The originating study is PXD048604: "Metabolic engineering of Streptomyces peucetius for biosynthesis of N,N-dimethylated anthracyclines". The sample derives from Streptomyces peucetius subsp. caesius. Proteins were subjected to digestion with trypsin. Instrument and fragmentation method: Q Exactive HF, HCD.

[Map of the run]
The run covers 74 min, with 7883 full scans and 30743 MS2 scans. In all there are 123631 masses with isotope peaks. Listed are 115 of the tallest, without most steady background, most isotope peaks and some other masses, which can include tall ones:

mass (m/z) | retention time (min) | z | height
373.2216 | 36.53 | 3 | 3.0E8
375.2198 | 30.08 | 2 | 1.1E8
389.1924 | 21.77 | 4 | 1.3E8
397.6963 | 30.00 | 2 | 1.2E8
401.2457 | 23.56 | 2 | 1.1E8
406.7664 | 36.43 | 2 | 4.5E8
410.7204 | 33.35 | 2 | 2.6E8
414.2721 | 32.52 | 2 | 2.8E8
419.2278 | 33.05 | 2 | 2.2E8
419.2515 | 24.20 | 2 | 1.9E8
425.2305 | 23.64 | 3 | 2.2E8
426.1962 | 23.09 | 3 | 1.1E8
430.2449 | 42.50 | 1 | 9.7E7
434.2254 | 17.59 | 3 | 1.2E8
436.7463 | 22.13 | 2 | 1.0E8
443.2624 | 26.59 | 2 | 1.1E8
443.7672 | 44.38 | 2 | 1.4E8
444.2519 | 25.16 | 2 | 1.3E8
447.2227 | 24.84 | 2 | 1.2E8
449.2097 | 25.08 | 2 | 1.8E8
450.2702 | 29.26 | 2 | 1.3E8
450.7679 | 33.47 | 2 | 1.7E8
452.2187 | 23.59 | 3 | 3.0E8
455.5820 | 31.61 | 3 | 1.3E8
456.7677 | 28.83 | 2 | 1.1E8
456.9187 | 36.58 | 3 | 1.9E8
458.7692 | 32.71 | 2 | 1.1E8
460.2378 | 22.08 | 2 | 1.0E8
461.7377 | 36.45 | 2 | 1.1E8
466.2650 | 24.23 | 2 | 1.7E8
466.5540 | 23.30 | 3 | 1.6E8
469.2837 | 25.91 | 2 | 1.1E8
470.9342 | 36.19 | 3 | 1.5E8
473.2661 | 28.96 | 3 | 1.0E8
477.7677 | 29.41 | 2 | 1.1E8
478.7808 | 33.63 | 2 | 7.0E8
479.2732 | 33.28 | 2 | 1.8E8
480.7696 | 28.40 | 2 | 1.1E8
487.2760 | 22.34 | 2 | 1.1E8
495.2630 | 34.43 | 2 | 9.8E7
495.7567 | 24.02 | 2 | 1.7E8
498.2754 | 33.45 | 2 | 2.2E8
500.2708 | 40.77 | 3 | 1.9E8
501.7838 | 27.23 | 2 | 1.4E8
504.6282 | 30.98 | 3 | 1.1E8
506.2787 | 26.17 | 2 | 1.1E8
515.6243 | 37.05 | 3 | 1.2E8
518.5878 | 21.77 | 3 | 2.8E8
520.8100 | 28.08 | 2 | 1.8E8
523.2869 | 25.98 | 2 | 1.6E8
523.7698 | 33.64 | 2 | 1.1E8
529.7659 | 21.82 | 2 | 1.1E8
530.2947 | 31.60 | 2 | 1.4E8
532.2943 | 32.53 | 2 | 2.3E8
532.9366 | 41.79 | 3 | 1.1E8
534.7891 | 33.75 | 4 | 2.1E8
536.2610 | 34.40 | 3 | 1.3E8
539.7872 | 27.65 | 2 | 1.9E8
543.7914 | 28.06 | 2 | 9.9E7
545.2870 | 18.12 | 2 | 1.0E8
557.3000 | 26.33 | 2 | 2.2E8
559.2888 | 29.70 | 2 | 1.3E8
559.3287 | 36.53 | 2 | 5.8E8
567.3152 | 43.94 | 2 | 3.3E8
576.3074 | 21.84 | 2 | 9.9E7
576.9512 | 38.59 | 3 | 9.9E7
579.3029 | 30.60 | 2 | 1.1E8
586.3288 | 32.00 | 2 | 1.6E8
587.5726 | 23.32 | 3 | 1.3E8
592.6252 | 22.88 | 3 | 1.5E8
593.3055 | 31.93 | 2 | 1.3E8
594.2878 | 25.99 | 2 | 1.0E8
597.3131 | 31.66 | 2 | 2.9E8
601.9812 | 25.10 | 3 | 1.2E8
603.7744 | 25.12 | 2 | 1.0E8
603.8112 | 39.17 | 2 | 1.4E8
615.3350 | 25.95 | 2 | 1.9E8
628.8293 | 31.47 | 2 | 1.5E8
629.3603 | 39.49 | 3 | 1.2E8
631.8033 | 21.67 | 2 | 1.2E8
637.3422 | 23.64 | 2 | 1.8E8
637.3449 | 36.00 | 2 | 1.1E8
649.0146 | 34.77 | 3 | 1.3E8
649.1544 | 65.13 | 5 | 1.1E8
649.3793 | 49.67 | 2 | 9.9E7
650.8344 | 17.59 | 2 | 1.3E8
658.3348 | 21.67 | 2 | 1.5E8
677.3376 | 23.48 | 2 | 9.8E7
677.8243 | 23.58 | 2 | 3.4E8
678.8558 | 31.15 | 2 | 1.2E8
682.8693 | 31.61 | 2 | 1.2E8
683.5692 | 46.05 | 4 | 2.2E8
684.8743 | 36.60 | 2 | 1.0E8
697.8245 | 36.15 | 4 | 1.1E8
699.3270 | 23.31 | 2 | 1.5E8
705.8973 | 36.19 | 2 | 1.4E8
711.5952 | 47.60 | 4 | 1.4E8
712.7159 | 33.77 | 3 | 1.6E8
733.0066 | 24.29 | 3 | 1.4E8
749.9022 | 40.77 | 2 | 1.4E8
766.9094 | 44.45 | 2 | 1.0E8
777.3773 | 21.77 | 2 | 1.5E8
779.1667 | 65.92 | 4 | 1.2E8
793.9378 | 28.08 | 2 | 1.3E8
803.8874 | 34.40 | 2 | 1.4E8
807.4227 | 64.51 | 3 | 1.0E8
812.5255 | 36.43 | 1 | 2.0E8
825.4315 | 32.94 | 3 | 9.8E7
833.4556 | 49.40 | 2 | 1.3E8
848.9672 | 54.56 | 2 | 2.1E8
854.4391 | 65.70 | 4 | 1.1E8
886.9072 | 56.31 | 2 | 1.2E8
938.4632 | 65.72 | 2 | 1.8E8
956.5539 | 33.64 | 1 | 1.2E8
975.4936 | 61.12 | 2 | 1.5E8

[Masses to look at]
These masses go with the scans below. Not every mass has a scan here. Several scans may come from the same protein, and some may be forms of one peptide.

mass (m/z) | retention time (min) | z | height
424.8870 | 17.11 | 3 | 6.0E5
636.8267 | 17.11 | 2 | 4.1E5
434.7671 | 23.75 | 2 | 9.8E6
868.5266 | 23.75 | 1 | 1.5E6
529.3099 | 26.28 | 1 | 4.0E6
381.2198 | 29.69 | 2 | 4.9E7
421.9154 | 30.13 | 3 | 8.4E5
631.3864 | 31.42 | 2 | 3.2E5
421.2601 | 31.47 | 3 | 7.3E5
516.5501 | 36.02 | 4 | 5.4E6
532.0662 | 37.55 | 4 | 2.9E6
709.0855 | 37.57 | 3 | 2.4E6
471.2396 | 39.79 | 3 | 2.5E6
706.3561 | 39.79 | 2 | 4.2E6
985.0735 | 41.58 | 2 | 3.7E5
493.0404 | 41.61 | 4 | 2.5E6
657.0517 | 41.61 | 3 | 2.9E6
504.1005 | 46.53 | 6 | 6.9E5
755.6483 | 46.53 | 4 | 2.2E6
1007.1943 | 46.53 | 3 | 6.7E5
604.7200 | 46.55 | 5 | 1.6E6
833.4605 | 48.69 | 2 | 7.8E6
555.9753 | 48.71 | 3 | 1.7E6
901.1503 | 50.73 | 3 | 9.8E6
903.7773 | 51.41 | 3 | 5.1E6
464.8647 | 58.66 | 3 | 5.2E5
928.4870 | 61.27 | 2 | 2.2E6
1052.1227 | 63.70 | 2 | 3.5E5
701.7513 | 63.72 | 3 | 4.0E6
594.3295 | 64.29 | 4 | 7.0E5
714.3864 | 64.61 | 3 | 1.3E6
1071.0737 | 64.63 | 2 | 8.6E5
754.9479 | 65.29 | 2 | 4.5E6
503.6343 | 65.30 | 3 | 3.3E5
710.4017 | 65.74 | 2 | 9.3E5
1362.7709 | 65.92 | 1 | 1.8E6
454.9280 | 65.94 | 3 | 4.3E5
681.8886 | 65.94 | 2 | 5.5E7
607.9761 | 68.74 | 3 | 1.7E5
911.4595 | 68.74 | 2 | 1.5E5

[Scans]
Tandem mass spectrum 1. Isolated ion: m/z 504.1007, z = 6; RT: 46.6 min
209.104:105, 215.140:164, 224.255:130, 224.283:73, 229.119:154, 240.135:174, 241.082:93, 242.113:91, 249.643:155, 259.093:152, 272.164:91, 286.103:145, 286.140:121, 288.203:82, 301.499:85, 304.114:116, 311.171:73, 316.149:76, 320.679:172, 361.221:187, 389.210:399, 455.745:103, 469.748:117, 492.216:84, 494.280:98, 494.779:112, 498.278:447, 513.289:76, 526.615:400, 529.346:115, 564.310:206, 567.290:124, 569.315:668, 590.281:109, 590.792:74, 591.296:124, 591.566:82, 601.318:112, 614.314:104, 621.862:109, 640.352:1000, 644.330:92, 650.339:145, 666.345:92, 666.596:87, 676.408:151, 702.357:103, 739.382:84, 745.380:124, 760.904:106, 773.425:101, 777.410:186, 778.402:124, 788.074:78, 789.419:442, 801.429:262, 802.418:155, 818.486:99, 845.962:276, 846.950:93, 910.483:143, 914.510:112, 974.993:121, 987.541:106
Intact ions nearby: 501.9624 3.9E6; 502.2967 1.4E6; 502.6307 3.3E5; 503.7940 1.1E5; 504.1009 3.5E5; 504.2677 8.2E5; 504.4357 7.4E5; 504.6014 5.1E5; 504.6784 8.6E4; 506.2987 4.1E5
Peptide call: GLTSDIAKEGVEELGYDRVPLHAAHSVR (99%)
Marked peaks: y6 (640.352); y5 (569.315); y4 (498.278); y14++ (789.419); y14+++ (526.615); y7++ (389.210); y15++ (845.962); y15+++ (564.310); y3 (361.221); y7 (777.410); y6++ (320.679); internal-LT (215.140); y4++ (249.643); internal-DI (229.119); internal-EE (259.093); internal-TSD-H2O (286.103); y17+++ (650.339); y16++ (910.483); y20+++ (745.380); internal-EGV (286.140); y17++ (974.993); internal-TSD (304.114); y9++ iso1 (494.779); y11++ (621.862); y9 (987.541); y13++ (760.904); internal-HA (209.104); y9++ (494.280); internal-EE-H2O (241.082); b3 (272.164); y21+++ (788.074); internal-SDI (316.149)

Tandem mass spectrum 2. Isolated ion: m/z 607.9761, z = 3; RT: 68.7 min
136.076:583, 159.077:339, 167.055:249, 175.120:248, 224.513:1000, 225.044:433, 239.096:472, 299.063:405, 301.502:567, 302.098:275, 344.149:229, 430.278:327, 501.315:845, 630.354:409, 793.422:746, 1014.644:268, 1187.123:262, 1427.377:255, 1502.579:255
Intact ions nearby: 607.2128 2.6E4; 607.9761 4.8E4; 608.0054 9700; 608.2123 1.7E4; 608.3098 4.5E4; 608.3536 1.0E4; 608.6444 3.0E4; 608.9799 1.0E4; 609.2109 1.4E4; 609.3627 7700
Peptide call: DADDLLVGMVYEAIAAR (90%)
Marked peaks: y5 (501.315); y7 (793.422); immonium Y (136.076); y6 (630.354); a2 (159.077); y4 (430.278); b3 (302.098); y1 (175.120)

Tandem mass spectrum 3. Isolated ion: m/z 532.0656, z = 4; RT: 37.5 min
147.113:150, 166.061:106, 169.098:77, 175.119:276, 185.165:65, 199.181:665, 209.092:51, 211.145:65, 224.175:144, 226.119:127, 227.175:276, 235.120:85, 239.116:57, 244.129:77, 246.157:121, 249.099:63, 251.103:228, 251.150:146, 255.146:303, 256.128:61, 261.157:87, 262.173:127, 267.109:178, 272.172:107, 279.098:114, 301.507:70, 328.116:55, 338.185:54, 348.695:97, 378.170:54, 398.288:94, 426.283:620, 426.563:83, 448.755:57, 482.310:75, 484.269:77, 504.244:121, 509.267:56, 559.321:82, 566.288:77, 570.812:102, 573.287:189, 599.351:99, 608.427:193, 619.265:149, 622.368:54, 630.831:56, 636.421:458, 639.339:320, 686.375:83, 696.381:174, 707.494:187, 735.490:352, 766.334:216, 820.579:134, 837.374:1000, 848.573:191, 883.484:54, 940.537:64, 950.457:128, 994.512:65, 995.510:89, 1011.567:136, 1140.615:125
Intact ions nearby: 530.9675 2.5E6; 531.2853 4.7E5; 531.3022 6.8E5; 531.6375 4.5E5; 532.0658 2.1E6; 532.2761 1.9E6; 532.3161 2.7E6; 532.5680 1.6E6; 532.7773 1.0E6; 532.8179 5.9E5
Peptide call: RLGVPIVIHEANARPGLANK (99%)
Marked peaks: b4 (426.283); b6 (636.421); b7 (735.490); y12++ (639.339); a6 (608.427); b8 (848.573); a7 (707.494); y1 (147.113); y10 (1011.567); a8 (820.579); b5++ (262.173); y11 (1140.615); y11++ (570.812); y6 (599.351); a4 (398.288); y2 (261.157); y12+++ (426.563); y2-NH3 (244.129); y9 (940.537); y12-NH3++ (630.831); b18+++ (622.368)
Probably co-isolated: IIAFDEEAR/2 at m/z 532.28, with y1 (175.119); b2 (227.175); y2 (246.157); y4 (504.244); y6 (766.334); y7 (837.374); y8 (950.457)

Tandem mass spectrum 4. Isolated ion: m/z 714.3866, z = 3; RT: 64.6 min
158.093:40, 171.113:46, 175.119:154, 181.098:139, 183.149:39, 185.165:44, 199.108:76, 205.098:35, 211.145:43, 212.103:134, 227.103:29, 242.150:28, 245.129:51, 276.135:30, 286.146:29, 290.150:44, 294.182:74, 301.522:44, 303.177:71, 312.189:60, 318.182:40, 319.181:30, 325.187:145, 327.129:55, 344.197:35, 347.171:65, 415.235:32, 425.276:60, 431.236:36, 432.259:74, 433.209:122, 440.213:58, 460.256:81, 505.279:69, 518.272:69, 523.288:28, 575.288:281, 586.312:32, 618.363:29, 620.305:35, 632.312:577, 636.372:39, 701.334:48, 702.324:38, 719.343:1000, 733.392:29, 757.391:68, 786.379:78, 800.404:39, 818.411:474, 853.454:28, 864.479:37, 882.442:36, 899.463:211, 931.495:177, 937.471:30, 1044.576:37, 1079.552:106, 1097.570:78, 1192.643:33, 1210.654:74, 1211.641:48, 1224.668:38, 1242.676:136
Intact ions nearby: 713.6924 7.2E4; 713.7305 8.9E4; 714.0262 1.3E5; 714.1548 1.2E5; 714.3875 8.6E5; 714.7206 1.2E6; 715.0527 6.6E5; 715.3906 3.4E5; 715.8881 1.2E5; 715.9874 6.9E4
Peptide call: AAFGLDPNLPTLLVSGGSQGAR (99%)
Marked peaks: y8 (719.343); y7 (632.312); y9 (818.411); b6 (575.288); b9 (899.463); y10 (931.495); y1 (175.119); internal-PNL (325.187); internal-PT-H2O (181.098); y13 (1242.676); internal-PN (212.103); internal-FGLD (433.209); b11-H2O (1079.552); b5 (460.256); b8 (786.379); b11 (1097.570); internal-PT (199.108); b12 (1210.654); a5 (432.259); internal-LPT-H2O (294.182); y3 (303.177); y5 (518.272); b4 (347.171); internal-LPT (312.189); internal-LPTL (425.276); internal-LDPN (440.213); internal-DPN (327.129); y8-H2O (701.334); internal-GL (171.113); b3 (290.150); internal-LP (211.145); internal-FGL (318.182); y1-NH3 (158.093); internal-LP-CO (183.149); y9-H2O (800.404); internal-PNLPTL (636.372); y8-NH3 (702.324); y13-H2O (1224.668); y11 (1044.576); y4 (431.236); b9-NH3 (882.442); internal-FG (205.098); b12-H2O (1192.643); internal-AFG (276.135); internal-PNLPT (523.288)

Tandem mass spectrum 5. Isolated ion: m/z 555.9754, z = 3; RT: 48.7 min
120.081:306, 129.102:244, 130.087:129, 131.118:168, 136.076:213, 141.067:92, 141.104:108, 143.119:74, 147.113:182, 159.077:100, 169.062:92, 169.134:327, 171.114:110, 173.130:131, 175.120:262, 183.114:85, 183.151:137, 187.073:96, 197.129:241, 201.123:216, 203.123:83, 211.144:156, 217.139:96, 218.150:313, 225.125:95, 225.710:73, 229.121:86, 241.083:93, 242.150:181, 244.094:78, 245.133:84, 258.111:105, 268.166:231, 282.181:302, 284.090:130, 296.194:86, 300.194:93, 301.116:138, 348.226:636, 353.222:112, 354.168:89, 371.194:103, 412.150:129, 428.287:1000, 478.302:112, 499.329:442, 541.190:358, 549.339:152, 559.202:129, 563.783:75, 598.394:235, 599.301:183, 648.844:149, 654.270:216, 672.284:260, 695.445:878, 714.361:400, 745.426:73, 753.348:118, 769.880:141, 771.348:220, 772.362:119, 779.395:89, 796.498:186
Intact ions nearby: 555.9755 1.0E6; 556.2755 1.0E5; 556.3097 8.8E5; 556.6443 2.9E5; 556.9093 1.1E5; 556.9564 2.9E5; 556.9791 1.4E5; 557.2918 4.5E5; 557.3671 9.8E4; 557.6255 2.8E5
Peptide call: EGDQELVVTPVAPLAK (99%)
Marked peaks: y4 (428.287); y7 (695.445); y7++ (348.226); y5 (499.329); b5-H2O (541.190); internal-PV-CO (169.134); y2 (218.150); internal-APL (282.181); b6 (672.284); y1-H2O (129.102); internal-PV (197.129); y6 (598.394); internal-PVA (268.166); b7 (771.348); y2-NH3 (201.123); b6-H2O (654.270); y8 (796.498); y1 (147.113); internal-PL (211.144); internal-PVAPLA (549.339); internal-GDQ (301.116); internal-PL-CO (183.151); b3-H2O (284.090); y1-NH3 (130.087); b4-H2O (412.150); b5 (559.202); b7-H2O (753.348); internal-PVAPL (478.302); internal-APLA (353.222); internal-VA (171.114); internal-QE (258.111); internal-QEL (371.194); a2 (159.077); b2 (187.073); internal-VVT (300.194); b2-H2O (169.062); internal-DQ (244.094); internal-VA-CO (143.119)

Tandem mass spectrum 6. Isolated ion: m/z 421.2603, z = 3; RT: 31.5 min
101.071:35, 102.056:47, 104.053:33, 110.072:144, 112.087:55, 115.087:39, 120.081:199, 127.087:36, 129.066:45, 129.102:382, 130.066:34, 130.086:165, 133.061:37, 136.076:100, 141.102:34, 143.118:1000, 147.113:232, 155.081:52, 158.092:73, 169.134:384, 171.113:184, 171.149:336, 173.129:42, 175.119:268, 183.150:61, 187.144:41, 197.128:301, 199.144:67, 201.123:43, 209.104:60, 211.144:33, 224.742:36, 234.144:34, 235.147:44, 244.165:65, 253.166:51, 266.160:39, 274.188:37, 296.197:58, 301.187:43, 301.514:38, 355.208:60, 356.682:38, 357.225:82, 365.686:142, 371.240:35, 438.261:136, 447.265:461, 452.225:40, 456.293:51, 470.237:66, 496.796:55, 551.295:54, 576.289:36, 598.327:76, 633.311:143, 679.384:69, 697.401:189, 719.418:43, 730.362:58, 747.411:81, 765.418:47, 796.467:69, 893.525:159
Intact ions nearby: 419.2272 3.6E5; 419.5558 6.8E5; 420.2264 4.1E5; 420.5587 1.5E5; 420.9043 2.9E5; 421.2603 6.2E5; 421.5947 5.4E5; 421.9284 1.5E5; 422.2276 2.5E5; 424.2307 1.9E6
Peptide call: GLVVPVVKDAHK (99%)
Marked peaks: a2 (143.118); y8++ (447.265); internal-VP-CO (169.134); y1-H2O (129.102); internal-VV-CO (171.149); internal-VP (197.128); y1 (147.113); y6 (697.401); b2 (171.113); y1-NH3 (130.086); y8 (893.525); immonium H (110.072); y8-H2O++ (438.261); y5 (598.327); y6-H2O (679.384); y7 (796.467); internal-VV (199.144); y4 (470.237); internal-AH (209.104); y3 (355.208); internal-VVP (296.197); y9++ (496.796); y4-H2O (452.225); y2-H2O (266.160)

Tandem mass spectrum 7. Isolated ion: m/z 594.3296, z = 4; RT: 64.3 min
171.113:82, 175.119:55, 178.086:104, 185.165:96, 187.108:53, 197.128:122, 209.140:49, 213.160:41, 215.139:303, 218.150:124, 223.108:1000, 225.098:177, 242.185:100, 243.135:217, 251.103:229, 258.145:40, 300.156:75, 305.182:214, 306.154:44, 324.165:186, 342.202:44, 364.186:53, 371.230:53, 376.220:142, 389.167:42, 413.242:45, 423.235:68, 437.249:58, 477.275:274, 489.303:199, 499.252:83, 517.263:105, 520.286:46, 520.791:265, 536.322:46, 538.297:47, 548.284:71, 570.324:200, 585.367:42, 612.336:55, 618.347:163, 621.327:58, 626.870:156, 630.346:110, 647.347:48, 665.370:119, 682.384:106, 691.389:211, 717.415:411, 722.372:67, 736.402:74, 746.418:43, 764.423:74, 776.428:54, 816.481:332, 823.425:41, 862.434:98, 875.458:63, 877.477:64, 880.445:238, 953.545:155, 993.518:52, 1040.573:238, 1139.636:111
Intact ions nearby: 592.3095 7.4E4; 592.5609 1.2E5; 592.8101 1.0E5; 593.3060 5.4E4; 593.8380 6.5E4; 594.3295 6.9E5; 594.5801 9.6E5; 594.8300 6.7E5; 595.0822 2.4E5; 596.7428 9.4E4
Peptide call: SYLKETTGIEIVSHVVELASAK (99%)
Marked peaks: a2 (223.108); y7 (717.415); y8 (816.481); internal-IE-CO (215.139); y9++ (477.275); y10++ (520.791); y10 (1040.573); b8 (880.445); b2 (251.103); internal-IE (243.135); y3 (305.182); y13++ (691.389); y11++ (570.324); y5 (489.303); internal-VSH (324.165); internal-SH (225.098); y6 (618.347); y12++ (626.870); y9 (953.545); y4 (376.220); y2 (218.150); y11 (1139.636); y13-H2O++ (682.384); internal-LK (242.185); b8-H2O (862.434); internal-IV-CO (185.165); internal-GI (171.113); internal-GIE (300.156); internal-VSHV (423.235); b6 (722.372); y17++ (877.477); b5 (621.327); internal-IVSH (437.249); b3 (364.186); internal-VS (187.108); internal-LKE (371.230); b9 (993.518); internal-GIEI (413.242); internal-EIV (342.202); internal-VSH-H2O (306.154); internal-ETTG (389.167); internal-IV (213.160); b7 (823.425); internal-KE (258.145)

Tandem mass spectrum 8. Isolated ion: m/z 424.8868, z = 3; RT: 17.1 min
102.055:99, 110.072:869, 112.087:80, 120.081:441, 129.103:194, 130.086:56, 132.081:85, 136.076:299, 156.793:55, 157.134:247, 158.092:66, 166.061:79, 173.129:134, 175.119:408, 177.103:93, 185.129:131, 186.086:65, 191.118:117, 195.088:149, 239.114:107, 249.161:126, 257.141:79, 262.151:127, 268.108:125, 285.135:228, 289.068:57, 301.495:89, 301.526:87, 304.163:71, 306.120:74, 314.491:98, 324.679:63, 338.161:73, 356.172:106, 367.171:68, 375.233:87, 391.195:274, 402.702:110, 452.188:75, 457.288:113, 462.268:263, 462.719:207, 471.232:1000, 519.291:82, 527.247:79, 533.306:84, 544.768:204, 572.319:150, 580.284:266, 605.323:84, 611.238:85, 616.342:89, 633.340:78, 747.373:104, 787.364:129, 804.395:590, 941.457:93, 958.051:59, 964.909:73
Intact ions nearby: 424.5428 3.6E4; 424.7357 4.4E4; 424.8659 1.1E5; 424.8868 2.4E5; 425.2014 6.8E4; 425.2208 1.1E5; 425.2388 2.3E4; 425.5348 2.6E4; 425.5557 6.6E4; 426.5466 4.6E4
Peptide call: IAFHGNNKSER (99%)
Marked peaks: y8++ (471.232); immonium H (110.072); y7 (804.395); immonium F (120.081); y1 (175.119); y3 (391.195); y10++ (580.284); a2 (157.134); internal-FH (285.135); y8-NH3++ (462.719); y9++ (544.768); internal-HG (195.088); b2 (185.129); y7-NH3 (787.364); y7++ (402.702); internal-AFH (356.172); y6 (747.373); immonium E (102.055); y8+++ (314.491); y8 (941.457); y4 (519.291); immonium R-NH3 (112.087); internal-FH-CO (257.141); y5 (633.340); y2 (304.163); y1-NH3 (158.092)

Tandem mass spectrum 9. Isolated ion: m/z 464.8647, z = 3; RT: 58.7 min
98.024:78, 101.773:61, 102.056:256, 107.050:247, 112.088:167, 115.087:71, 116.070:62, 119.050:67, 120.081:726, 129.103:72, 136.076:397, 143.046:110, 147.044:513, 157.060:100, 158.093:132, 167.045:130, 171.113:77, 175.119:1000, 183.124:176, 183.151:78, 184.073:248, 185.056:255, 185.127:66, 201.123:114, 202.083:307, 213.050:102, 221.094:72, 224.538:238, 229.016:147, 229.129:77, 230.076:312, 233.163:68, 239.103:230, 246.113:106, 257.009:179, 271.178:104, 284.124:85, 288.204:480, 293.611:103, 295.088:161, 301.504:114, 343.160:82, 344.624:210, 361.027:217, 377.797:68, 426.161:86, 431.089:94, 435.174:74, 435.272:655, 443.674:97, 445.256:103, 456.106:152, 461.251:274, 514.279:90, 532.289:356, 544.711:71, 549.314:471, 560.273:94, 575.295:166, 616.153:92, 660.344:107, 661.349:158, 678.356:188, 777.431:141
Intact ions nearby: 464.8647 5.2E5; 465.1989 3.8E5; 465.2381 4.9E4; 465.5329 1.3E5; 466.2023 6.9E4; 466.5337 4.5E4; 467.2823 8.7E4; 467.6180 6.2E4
Peptide call: none found

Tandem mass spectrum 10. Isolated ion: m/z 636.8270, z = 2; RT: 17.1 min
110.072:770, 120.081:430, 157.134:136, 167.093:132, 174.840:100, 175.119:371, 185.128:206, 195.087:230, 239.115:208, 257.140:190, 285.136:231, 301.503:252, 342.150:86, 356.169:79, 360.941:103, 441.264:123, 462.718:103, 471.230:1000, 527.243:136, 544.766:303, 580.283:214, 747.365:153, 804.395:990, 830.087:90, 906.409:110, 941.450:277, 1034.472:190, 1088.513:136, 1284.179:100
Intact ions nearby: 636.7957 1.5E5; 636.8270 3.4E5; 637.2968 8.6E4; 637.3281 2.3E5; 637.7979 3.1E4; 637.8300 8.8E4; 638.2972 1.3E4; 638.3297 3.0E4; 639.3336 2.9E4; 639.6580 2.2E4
The same neutral mass as scan 8, at another charge and at about the same time. Shared peaks include that scan's b2, y1, y7, y8, y8++, y9++ and y10++.
Peptide call: IAFHGNNKSER (99%)
Marked peaks: y8++ (471.230); y7 (804.395); immonium H (110.072); immonium F (120.081); y1 (175.119); y9++ (544.766); y8 (941.450); internal-FH (285.136); internal-HG (195.087); y10++ (580.283); b2 (185.128); internal-FH-CO (257.140); a2 (157.134); y9 (1088.513); internal-HG-CO (167.093); y8-NH3++ (462.718); internal-AFH (356.169)

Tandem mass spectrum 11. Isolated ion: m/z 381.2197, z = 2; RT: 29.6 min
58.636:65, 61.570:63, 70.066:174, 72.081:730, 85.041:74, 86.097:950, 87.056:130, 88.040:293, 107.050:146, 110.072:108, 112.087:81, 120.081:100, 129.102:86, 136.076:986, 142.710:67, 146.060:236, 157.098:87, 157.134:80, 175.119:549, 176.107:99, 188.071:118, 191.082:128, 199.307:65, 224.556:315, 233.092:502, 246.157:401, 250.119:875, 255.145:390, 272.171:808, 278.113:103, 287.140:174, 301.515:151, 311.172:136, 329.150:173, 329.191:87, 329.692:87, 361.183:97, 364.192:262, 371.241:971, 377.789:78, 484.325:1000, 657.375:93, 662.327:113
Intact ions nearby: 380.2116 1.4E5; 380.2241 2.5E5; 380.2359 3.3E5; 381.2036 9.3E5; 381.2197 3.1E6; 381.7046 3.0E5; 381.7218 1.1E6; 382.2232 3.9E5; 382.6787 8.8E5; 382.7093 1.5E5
Peptide call: GVAYVPR (30%)
Marked peaks: immonium Y (136.076); y3 (371.241); y2 (272.171); immonium V (72.081); y1 (175.119); y2-NH3 (255.145); immonium P (70.066); b2 (157.098); a2 (129.102); immonium R-NH3 (112.087)

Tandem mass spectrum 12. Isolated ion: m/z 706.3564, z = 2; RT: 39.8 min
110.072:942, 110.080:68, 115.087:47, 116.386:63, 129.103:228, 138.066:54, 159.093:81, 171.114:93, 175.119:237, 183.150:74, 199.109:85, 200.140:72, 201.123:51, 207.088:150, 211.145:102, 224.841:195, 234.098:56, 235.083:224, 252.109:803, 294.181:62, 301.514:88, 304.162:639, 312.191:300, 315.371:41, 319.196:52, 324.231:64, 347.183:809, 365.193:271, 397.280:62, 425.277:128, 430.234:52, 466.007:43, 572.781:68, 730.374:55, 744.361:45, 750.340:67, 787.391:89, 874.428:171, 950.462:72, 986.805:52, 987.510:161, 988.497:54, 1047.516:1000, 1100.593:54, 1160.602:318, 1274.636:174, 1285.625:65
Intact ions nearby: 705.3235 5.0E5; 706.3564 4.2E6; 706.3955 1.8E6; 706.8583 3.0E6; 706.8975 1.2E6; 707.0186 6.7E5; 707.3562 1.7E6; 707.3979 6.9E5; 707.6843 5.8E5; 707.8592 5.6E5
Peptide call: HNLPSLTVMDER (99%)
Marked peaks: y9 (1047.516); immonium H (110.072); b3-H2O (347.183); b2 (252.109); y2 (304.162); y10 (1160.602); b3 (365.193); y1 (175.119); b2-NH3 (235.083); y11 (1274.636); internal-LP (211.145); internal-LP-CO (183.150); y8 (950.462); y6 (750.340); b2-H2O (234.098); internal-SL (201.123)
Probably co-isolated: TPLIISGPADQATK/2 at m/z 706.40, with b2 (199.109); b3 (312.191); y3 (319.196); b4 (425.277); y7 (730.374); y8 (787.391); y9 (874.428); y10 (987.510); y11 (1100.593)

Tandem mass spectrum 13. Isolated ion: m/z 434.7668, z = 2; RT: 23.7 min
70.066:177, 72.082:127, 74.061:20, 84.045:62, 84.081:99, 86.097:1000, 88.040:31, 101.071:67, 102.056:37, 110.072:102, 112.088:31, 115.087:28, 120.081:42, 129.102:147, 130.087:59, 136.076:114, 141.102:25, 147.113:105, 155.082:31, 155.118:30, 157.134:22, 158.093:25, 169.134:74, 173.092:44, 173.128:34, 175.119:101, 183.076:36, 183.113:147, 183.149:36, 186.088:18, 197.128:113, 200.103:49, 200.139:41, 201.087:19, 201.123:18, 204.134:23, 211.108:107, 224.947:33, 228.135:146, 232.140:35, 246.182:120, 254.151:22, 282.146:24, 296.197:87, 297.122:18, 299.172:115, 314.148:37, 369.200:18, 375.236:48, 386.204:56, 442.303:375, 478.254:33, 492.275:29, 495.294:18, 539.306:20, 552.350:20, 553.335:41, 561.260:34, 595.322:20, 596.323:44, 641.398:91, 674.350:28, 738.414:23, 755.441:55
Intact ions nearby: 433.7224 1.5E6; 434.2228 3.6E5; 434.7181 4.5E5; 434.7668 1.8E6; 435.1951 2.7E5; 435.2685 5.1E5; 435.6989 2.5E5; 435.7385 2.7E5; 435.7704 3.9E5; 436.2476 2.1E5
Peptide call: LNAQPVVK (99%)
Marked peaks: immonium L/I (86.097); y4 (442.303); immonium P (70.066); y1-H2O (129.102); b2 (228.135); immonium V (72.082); y2 (246.182); b3 (299.172); internal-PV (197.128); b2-NH3 (211.108); y1 (147.113); immonium K-NH3 (84.081); y6 (641.398); internal-PVV (296.197); internal-PV-CO (169.134); immonium Q (101.071); immonium Q-NH3 (84.045); y1-NH3 (130.087); y7 (755.441); internal-AQ (200.103); a2 (200.139); y5-NH3 (553.335); internal-NAQ (314.148); internal-NA-CO (158.093); b3-NH3 (282.146); y7-NH3 (738.414); internal-NA (186.088)

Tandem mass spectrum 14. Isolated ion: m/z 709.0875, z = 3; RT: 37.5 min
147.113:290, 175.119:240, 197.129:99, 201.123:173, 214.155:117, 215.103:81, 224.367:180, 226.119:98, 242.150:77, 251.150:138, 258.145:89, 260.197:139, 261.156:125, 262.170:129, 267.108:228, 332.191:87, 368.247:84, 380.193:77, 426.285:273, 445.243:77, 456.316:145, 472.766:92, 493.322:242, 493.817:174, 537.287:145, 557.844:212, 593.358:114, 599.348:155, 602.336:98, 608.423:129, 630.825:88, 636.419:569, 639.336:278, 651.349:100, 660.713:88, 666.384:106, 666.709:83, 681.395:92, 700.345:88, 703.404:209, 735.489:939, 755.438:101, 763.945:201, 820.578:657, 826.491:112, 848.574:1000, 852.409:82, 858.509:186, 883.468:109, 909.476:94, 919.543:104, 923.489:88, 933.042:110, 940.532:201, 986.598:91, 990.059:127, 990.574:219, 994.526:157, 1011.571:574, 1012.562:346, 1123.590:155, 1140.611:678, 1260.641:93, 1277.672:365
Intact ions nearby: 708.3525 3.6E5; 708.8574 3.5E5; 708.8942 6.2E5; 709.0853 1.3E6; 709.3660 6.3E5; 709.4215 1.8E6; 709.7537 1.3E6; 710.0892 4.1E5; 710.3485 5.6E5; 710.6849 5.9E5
Same neutral mass as scan 3, in a different charge state and at about the same time. Shared peaks include that scan's b8, y1, y2, y6, y9, y10, y11 and y12++.
Peptide call: RLGVPIVIHEANARPGLANK (99%)
Marked peaks: b8 (848.574); b7 (735.489); y11 (1140.611); a8 (820.578); y10 (1011.571); b6 (636.419); y12 (1277.672); y1 (147.113); y12++ (639.336); b4 (426.285); b9++ (493.322); internal-HE (267.108); b10++ (557.844); parent-NH3+++ (703.404); y9 (940.532); b14++ (763.945); y10-NH3 (994.526); y6 (599.348); y11-NH3 (1123.590); internal-IH (251.150); b5++ (262.170); a6 (608.423); b19++ (990.059); y2 (261.156); b11++ (593.358); y8 (826.491); b18++ (933.042); y7 (755.438); internal-VP (197.129); y12-NH3 (1260.641); y12-NH3++ (630.825); y9-NH3 (923.489); y3 (332.191); b7++ (368.247); internal-GLA (242.150); internal-IHE (380.193)

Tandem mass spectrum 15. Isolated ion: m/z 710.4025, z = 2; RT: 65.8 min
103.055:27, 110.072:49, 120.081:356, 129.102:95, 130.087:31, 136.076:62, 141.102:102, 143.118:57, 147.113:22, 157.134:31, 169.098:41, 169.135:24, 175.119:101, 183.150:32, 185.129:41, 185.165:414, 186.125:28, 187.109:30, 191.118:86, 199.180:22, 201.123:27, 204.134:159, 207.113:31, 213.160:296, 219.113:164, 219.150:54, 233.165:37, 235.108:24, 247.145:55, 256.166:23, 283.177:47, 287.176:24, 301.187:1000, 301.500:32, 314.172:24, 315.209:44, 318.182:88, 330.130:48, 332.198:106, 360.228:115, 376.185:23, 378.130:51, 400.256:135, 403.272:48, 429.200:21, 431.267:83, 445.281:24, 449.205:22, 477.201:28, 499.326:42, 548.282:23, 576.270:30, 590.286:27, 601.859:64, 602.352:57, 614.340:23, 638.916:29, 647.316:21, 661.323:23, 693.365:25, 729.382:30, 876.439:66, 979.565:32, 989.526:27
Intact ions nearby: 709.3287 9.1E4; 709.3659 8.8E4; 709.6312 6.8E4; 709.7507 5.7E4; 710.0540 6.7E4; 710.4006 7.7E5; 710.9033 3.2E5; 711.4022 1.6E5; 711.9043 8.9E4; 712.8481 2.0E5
Peptide call: unassigned

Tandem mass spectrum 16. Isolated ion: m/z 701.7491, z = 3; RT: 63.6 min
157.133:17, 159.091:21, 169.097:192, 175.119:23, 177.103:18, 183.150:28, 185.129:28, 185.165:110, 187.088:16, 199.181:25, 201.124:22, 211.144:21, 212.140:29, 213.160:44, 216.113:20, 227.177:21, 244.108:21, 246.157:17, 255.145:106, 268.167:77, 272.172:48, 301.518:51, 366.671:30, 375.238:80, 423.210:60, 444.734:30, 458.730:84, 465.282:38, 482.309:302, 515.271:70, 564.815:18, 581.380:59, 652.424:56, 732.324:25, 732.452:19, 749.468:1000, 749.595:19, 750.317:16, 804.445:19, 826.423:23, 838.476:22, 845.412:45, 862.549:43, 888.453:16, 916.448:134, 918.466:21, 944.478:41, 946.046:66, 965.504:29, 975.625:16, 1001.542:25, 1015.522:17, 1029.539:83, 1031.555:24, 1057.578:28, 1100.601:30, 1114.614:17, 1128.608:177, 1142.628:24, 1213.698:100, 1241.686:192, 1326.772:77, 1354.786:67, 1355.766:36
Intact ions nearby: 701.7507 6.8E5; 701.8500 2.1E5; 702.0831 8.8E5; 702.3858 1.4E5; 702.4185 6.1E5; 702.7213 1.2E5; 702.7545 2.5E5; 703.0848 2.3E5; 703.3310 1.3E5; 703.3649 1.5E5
Peptide call: LVPERGYELALIPAVPLPR (99%)
Marked peaks: y7 (749.468); y4 (482.309); b11 (1241.686); internal-PA (169.097); b10 (1128.608); a2 (185.165); y2-NH3 (255.145); a11 (1213.698); y7++ (375.238); a12 (1326.772); internal-PAV (268.167); b12 (1354.786); y17++ (946.046); y5 (581.380); y6 (652.424); y2 (272.172); b2 (213.160); y8 (862.549); b8 (944.478); y4-NH3 (465.282); internal-LA (185.129); b9 (1057.578); internal-IP-CO (183.150); internal-LI-CO (199.181); y1 (175.119); internal-IP (211.144); internal-LI (227.177); y7-NH3 (732.452); b10++ (564.815); internal-LA-CO (157.133); y9 (975.625)

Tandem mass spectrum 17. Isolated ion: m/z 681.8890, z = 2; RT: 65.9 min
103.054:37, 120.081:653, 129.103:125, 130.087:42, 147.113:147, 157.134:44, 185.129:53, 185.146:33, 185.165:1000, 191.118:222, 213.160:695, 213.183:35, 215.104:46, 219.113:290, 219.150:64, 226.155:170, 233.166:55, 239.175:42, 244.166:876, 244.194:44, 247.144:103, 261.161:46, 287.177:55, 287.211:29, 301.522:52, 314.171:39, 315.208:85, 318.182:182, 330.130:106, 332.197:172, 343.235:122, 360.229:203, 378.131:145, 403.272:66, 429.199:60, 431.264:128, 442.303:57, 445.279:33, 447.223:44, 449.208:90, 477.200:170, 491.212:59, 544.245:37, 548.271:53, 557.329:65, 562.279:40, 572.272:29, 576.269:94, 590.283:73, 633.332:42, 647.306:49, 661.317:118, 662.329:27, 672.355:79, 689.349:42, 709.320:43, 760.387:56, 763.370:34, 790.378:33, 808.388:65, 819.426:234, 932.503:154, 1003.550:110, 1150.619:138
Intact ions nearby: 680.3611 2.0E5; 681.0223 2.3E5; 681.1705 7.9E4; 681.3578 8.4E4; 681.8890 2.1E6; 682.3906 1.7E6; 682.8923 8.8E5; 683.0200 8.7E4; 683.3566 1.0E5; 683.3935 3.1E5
Peptide call: IVFALFDDVVPK (99%)
Marked peaks: a2 (185.165); y2 (244.166); b2 (213.160); immonium F (120.081); internal-FA (219.113); y7 (819.426); internal-FA-CO (191.118); b3 (360.229); internal-VFA (318.182); internal-FAL (332.197); y2-H2O (226.155); internal-FDDV (477.200); y8 (932.503); y1 (147.113); internal-FDD (378.131); y10 (1150.619); b4 (431.264); y1-H2O (129.103); y3 (343.235); y9 (1003.550); internal-DDV (330.130); internal-VF (247.144); y6 (672.355); a4 (403.272); y5 (557.329); internal-VF-CO (219.150); internal-DDVV (429.199); internal-LFDD (491.212); y4 (442.303); internal-LF-CO (233.166); internal-AL (185.129); internal-DV (215.104); internal-LF (261.161); internal-AL-CO (157.134); internal-ALFD (447.223); y1-NH3 (130.087); internal-DVV (314.171)

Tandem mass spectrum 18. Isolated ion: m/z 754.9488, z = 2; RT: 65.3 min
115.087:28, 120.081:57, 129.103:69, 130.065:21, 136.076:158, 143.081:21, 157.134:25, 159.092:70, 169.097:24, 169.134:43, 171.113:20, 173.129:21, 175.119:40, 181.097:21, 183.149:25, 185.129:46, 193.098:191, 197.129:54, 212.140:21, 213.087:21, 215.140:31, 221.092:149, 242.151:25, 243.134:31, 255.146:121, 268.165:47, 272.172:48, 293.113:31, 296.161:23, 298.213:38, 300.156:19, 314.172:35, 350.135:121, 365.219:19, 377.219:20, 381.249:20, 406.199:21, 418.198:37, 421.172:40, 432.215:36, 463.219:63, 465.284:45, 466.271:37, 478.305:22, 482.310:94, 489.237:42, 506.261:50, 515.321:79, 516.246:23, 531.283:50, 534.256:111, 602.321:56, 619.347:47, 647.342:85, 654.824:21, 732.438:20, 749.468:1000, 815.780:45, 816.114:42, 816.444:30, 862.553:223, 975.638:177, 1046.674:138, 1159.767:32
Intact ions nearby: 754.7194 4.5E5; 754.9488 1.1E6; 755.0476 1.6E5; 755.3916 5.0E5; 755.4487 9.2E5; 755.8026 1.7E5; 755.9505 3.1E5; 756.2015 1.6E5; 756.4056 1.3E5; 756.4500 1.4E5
Compared with scan 16, this peptide measures about 594.34 Da lighter. Shared peaks include scan 16's y1, y2, y4, y7, y8 and y9. Moved by the same mass: that scan's b8 to 350.135 (b3 here), b10 to 534.256 (b5 here), b11 to 647.342 (b6 here).
Peptide call: GYELALIPAVPLPR (99%)
Marked peaks: y7 (749.468); y8 (862.553); a2 (193.098); y9 (975.638); immonium Y (136.076); b2 (221.092); y10 (1046.674); b3 (350.135); y2-NH3 (255.146); b5 (534.256); y4 (482.310); b6 (647.342); b4 (463.219); internal-VP (197.129); a5 (506.261); y2 (272.172); internal-PAV (268.165); a6 (619.347); internal-LA (185.129); y4-NH3 (465.284); internal-VP-CO (169.134); y1 (175.119); internal-LAL (298.213); internal-ELA (314.172); y11 (1159.767); internal-YE (293.113); internal-EL (243.134); internal-EL-CO (215.140); internal-LA-CO (157.134); internal-PA (169.097); b5-H2O (516.246); internal-ELA-H2O (296.161); internal-PAVPL (478.305); internal-YEL (406.199); internal-AV (171.113); y7-NH3 (732.438); internal-IPAV (381.249); internal-PAVP (365.219)

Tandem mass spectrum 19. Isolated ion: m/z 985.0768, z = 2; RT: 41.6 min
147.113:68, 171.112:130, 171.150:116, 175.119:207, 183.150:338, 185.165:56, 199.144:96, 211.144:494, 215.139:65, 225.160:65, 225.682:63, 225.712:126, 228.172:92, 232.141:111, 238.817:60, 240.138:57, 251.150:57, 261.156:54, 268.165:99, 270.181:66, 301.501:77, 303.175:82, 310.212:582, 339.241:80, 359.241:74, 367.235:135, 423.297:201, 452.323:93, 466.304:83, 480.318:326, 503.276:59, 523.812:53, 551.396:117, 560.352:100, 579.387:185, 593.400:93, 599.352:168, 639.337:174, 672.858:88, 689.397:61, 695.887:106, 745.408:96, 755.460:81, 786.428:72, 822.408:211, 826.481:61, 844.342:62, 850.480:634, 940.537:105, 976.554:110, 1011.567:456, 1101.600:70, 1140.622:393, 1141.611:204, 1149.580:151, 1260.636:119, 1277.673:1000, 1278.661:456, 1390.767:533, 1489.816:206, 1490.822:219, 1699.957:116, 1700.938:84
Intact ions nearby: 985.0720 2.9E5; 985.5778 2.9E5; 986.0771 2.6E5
Compared with scan 3, the neutral mass is about 156.09 Da lighter. The peaks in common include that scan's y1, y2, y6, y9, y10, y11 and y12++. Shifted by that mass: scan 3's b4 to 270.181 (b3 here), b6 to 480.318 (b5 here), b7 to 579.387 (b6 here).
Peptide call: LGVPIVIHEANARPGLANK (99%)
Marked peaks: y12 (1277.673); y16++ (850.480); internal-VPI (310.212); y13 (1390.767); internal-PI (211.144); y10 (1011.567); y11 (1140.622); internal-PI-CO (183.150); b5 (480.318); y14 iso1 (1490.822); y14 (1489.816); internal-PIVI (423.297); b6 (579.387); y12++ (639.337); y6 (599.352); b4 (367.235); b2 (171.112); y12-NH3 (1260.636); y16 (1699.957); parent-NH3++ (976.554); y13++ (695.887); y9 (940.537); internal-PIVIH (560.352); internal-PGL (268.165); y14++ (745.408); a5 (452.323); y7 (755.460); a4 (339.241); y1 (147.113); b3 (270.181); y8 (826.481); internal-PIVIHE (689.397); internal-IH (251.150); y2 (261.156)

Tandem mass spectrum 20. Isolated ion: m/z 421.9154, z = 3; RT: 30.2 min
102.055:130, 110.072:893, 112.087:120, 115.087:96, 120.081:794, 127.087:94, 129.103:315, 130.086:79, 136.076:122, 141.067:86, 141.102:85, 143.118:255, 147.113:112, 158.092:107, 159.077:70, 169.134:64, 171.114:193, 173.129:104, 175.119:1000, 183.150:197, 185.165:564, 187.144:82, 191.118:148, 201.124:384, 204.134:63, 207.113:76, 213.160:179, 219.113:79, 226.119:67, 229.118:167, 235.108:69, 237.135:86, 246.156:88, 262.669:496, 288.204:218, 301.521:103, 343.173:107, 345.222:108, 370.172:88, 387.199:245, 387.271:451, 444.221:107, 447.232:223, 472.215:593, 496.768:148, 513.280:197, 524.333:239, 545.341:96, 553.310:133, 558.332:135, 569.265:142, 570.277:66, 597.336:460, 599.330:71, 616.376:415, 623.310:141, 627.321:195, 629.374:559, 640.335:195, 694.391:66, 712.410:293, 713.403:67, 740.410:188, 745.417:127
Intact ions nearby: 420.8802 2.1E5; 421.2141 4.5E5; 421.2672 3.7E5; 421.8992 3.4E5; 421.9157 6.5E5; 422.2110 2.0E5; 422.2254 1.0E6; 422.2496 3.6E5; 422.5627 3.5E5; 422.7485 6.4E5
Peptide call: unknown

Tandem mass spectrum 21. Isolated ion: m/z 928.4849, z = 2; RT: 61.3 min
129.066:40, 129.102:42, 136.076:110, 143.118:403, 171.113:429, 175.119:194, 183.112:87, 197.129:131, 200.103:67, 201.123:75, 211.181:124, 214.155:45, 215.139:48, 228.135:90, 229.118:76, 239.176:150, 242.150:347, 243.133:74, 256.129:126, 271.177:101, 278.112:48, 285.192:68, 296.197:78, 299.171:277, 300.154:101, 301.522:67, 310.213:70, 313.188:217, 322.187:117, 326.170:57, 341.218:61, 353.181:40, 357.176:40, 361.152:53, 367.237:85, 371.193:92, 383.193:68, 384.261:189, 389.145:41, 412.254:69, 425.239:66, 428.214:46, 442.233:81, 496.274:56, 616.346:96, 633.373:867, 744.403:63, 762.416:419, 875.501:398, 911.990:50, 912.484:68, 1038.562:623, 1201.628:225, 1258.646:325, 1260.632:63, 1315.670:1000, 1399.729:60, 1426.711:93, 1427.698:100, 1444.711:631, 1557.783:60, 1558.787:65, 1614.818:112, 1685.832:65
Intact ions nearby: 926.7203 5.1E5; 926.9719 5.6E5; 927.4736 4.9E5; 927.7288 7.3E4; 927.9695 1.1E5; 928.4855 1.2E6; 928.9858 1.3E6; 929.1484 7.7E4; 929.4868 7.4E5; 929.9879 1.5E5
Peptide call: AVAGLEGGYYIEPTIFR (99%)
Marked peaks: y11 (1315.670); y5 (633.373); y12 (1444.711); y8 (1038.562); b2 (171.113); y6 (762.416); a2 (143.118); y7 (875.501); b3 (242.150); y10 (1258.646); b4 (299.171); y9 (1201.628); y1 (175.119); a5 (384.261); internal-TI-H2O (197.129); y2 (322.187); y14 (1614.818); immonium Y (136.076); internal-GLE (300.154); a4 (271.177); y5-NH3 (616.346); y12-H2O (1426.711); internal-AGLE (371.193); internal-VAG (228.135); internal-LE (243.133); b5 (412.254); y13 iso1 (1558.787); y6-H2O (744.403); internal-VAGL (341.218); y13 (1557.783); internal-GGY (278.112); internal-TI (215.139); a3 (214.155); internal-GLEG (357.176); internal-AG (129.066)

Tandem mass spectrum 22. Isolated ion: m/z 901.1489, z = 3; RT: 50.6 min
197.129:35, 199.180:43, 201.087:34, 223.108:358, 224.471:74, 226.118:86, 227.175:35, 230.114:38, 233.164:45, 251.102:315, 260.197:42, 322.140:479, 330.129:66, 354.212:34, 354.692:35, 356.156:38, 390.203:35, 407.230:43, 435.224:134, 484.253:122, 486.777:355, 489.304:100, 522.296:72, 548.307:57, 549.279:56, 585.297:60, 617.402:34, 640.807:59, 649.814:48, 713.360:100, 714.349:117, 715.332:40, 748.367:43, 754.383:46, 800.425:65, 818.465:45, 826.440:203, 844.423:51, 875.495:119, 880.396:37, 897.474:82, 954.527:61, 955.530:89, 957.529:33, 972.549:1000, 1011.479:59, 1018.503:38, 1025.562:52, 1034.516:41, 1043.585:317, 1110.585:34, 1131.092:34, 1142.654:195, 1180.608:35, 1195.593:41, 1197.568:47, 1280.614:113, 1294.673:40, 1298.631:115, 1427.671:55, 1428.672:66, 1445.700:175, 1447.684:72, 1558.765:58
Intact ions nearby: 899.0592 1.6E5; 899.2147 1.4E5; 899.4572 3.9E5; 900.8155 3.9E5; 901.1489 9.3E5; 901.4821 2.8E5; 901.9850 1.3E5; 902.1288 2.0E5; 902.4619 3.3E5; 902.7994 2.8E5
Peptide call: unassigned

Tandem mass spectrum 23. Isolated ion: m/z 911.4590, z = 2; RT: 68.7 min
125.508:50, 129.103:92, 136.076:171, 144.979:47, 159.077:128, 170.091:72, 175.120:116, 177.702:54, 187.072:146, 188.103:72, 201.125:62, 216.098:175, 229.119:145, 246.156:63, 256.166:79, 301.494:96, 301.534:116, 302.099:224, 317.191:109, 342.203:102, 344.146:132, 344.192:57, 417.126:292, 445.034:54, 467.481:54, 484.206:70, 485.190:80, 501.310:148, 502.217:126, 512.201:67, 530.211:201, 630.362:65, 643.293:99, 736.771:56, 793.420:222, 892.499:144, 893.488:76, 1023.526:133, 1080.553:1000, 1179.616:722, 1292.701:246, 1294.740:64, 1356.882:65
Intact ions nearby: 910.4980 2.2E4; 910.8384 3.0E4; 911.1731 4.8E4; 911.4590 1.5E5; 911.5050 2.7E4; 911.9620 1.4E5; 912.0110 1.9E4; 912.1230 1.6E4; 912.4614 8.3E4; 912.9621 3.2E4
The same neutral mass as scan 2, in a different charge state and at about the same time. Shared peaks include scan 2's b3, y1, y5, y6 and y7.
Peptide call: DADDLLVGMVYEAIAAR (99%)
Marked peaks: y10 (1080.553); y11 (1179.616); b4 (417.126); y12 (1292.701); b3 (302.099); y7 (793.420); b5 (530.211); immonium Y (136.076); y5 (501.310); b2 (187.072); internal-DL (229.119); y8 (892.499); y9 (1023.526); internal-DDL (344.146); a2 (159.077); a5 (502.217); y1 (175.120); y3 (317.191); internal-DLL (342.203); b6 (643.293); internal-AIA (256.166); b5-H2O (512.201); y6 (630.362); y2 (246.156); internal-DL-CO (201.125)

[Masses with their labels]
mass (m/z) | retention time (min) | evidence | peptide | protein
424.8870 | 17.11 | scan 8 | IAFHGNNKSER | -
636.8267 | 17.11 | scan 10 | IAFHGNNKSER | -
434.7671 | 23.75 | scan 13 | LNAQPVVK | murG
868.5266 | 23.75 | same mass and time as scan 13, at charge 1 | LNAQPVVK | murG
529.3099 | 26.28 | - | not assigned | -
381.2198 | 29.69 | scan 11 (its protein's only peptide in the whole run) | GVAYVPR (only a guess) | Type I polyketide synthase (A0ABY6IGU2), if the peptide is right (rests on one peptide)
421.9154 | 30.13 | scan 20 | not assigned | -
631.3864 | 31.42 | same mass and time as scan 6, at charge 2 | GLVVPVVKDAHK | -
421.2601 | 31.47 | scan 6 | GLVVPVVKDAHK | -
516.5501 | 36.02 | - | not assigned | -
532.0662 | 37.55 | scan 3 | RLGVPIVIHEANARPGLANK | murG
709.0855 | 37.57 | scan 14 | RLGVPIVIHEANARPGLANK | murG
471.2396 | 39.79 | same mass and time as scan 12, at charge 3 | HNLPSLTVMDER | -
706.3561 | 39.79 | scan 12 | HNLPSLTVMDER | -
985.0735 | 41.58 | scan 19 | LGVPIVIHEANARPGLANK | murG
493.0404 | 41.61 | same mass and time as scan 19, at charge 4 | LGVPIVIHEANARPGLANK | murG
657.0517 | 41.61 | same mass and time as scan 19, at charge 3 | LGVPIVIHEANARPGLANK | murG
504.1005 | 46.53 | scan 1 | GLTSDIAKEGVEELGYDRVPLHAAHSVR | -
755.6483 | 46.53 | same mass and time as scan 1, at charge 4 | GLTSDIAKEGVEELGYDRVPLHAAHSVR | -
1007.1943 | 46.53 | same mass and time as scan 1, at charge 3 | GLTSDIAKEGVEELGYDRVPLHAAHSVR | -
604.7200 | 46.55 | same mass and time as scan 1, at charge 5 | GLTSDIAKEGVEELGYDRVPLHAAHSVR | -
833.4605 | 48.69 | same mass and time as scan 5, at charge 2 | EGDQELVVTPVAPLAK | -
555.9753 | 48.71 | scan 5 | EGDQELVVTPVAPLAK | -
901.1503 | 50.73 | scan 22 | not assigned | -
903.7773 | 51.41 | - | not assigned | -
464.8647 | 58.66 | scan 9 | not assigned | -
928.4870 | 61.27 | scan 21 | AVAGLEGGYYIEPTIFR | -
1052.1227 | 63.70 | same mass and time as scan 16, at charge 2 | LVPERGYELALIPAVPLPR | murG
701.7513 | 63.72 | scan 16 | LVPERGYELALIPAVPLPR | murG
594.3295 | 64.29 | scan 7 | SYLKETTGIEIVSHVVELASAK | -
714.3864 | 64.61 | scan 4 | AAFGLDPNLPTLLVSGGSQGAR | murG
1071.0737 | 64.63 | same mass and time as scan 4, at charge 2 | AAFGLDPNLPTLLVSGGSQGAR | murG
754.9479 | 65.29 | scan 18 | GYELALIPAVPLPR | murG
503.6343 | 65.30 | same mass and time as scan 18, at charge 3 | GYELALIPAVPLPR | murG
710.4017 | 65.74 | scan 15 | not assigned | -
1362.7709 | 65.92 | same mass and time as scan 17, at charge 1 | IVFALFDDVVPK | -
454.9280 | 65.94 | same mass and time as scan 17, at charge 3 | IVFALFDDVVPK | -
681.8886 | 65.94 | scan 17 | IVFALFDDVVPK | -
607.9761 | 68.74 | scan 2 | DADDLLVGMVYEAIAAR | murG
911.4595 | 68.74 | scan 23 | DADDLLVGMVYEAIAAR | murG

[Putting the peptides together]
- Scans 2, 3, 4, 13, 14, 16, 18, 19 and 23: 7 peptides of UDP-N-acetylglucosamine--N-acetylmuramyl-(pentapeptide) pyrophosphoryl-undecaprenol N-acetylglucosamine transferase (murG, A0ABY6I3R8). These scans cover residues 46-64, 113-132, 178-199, 293-300 and 345-361 of its 364 residues.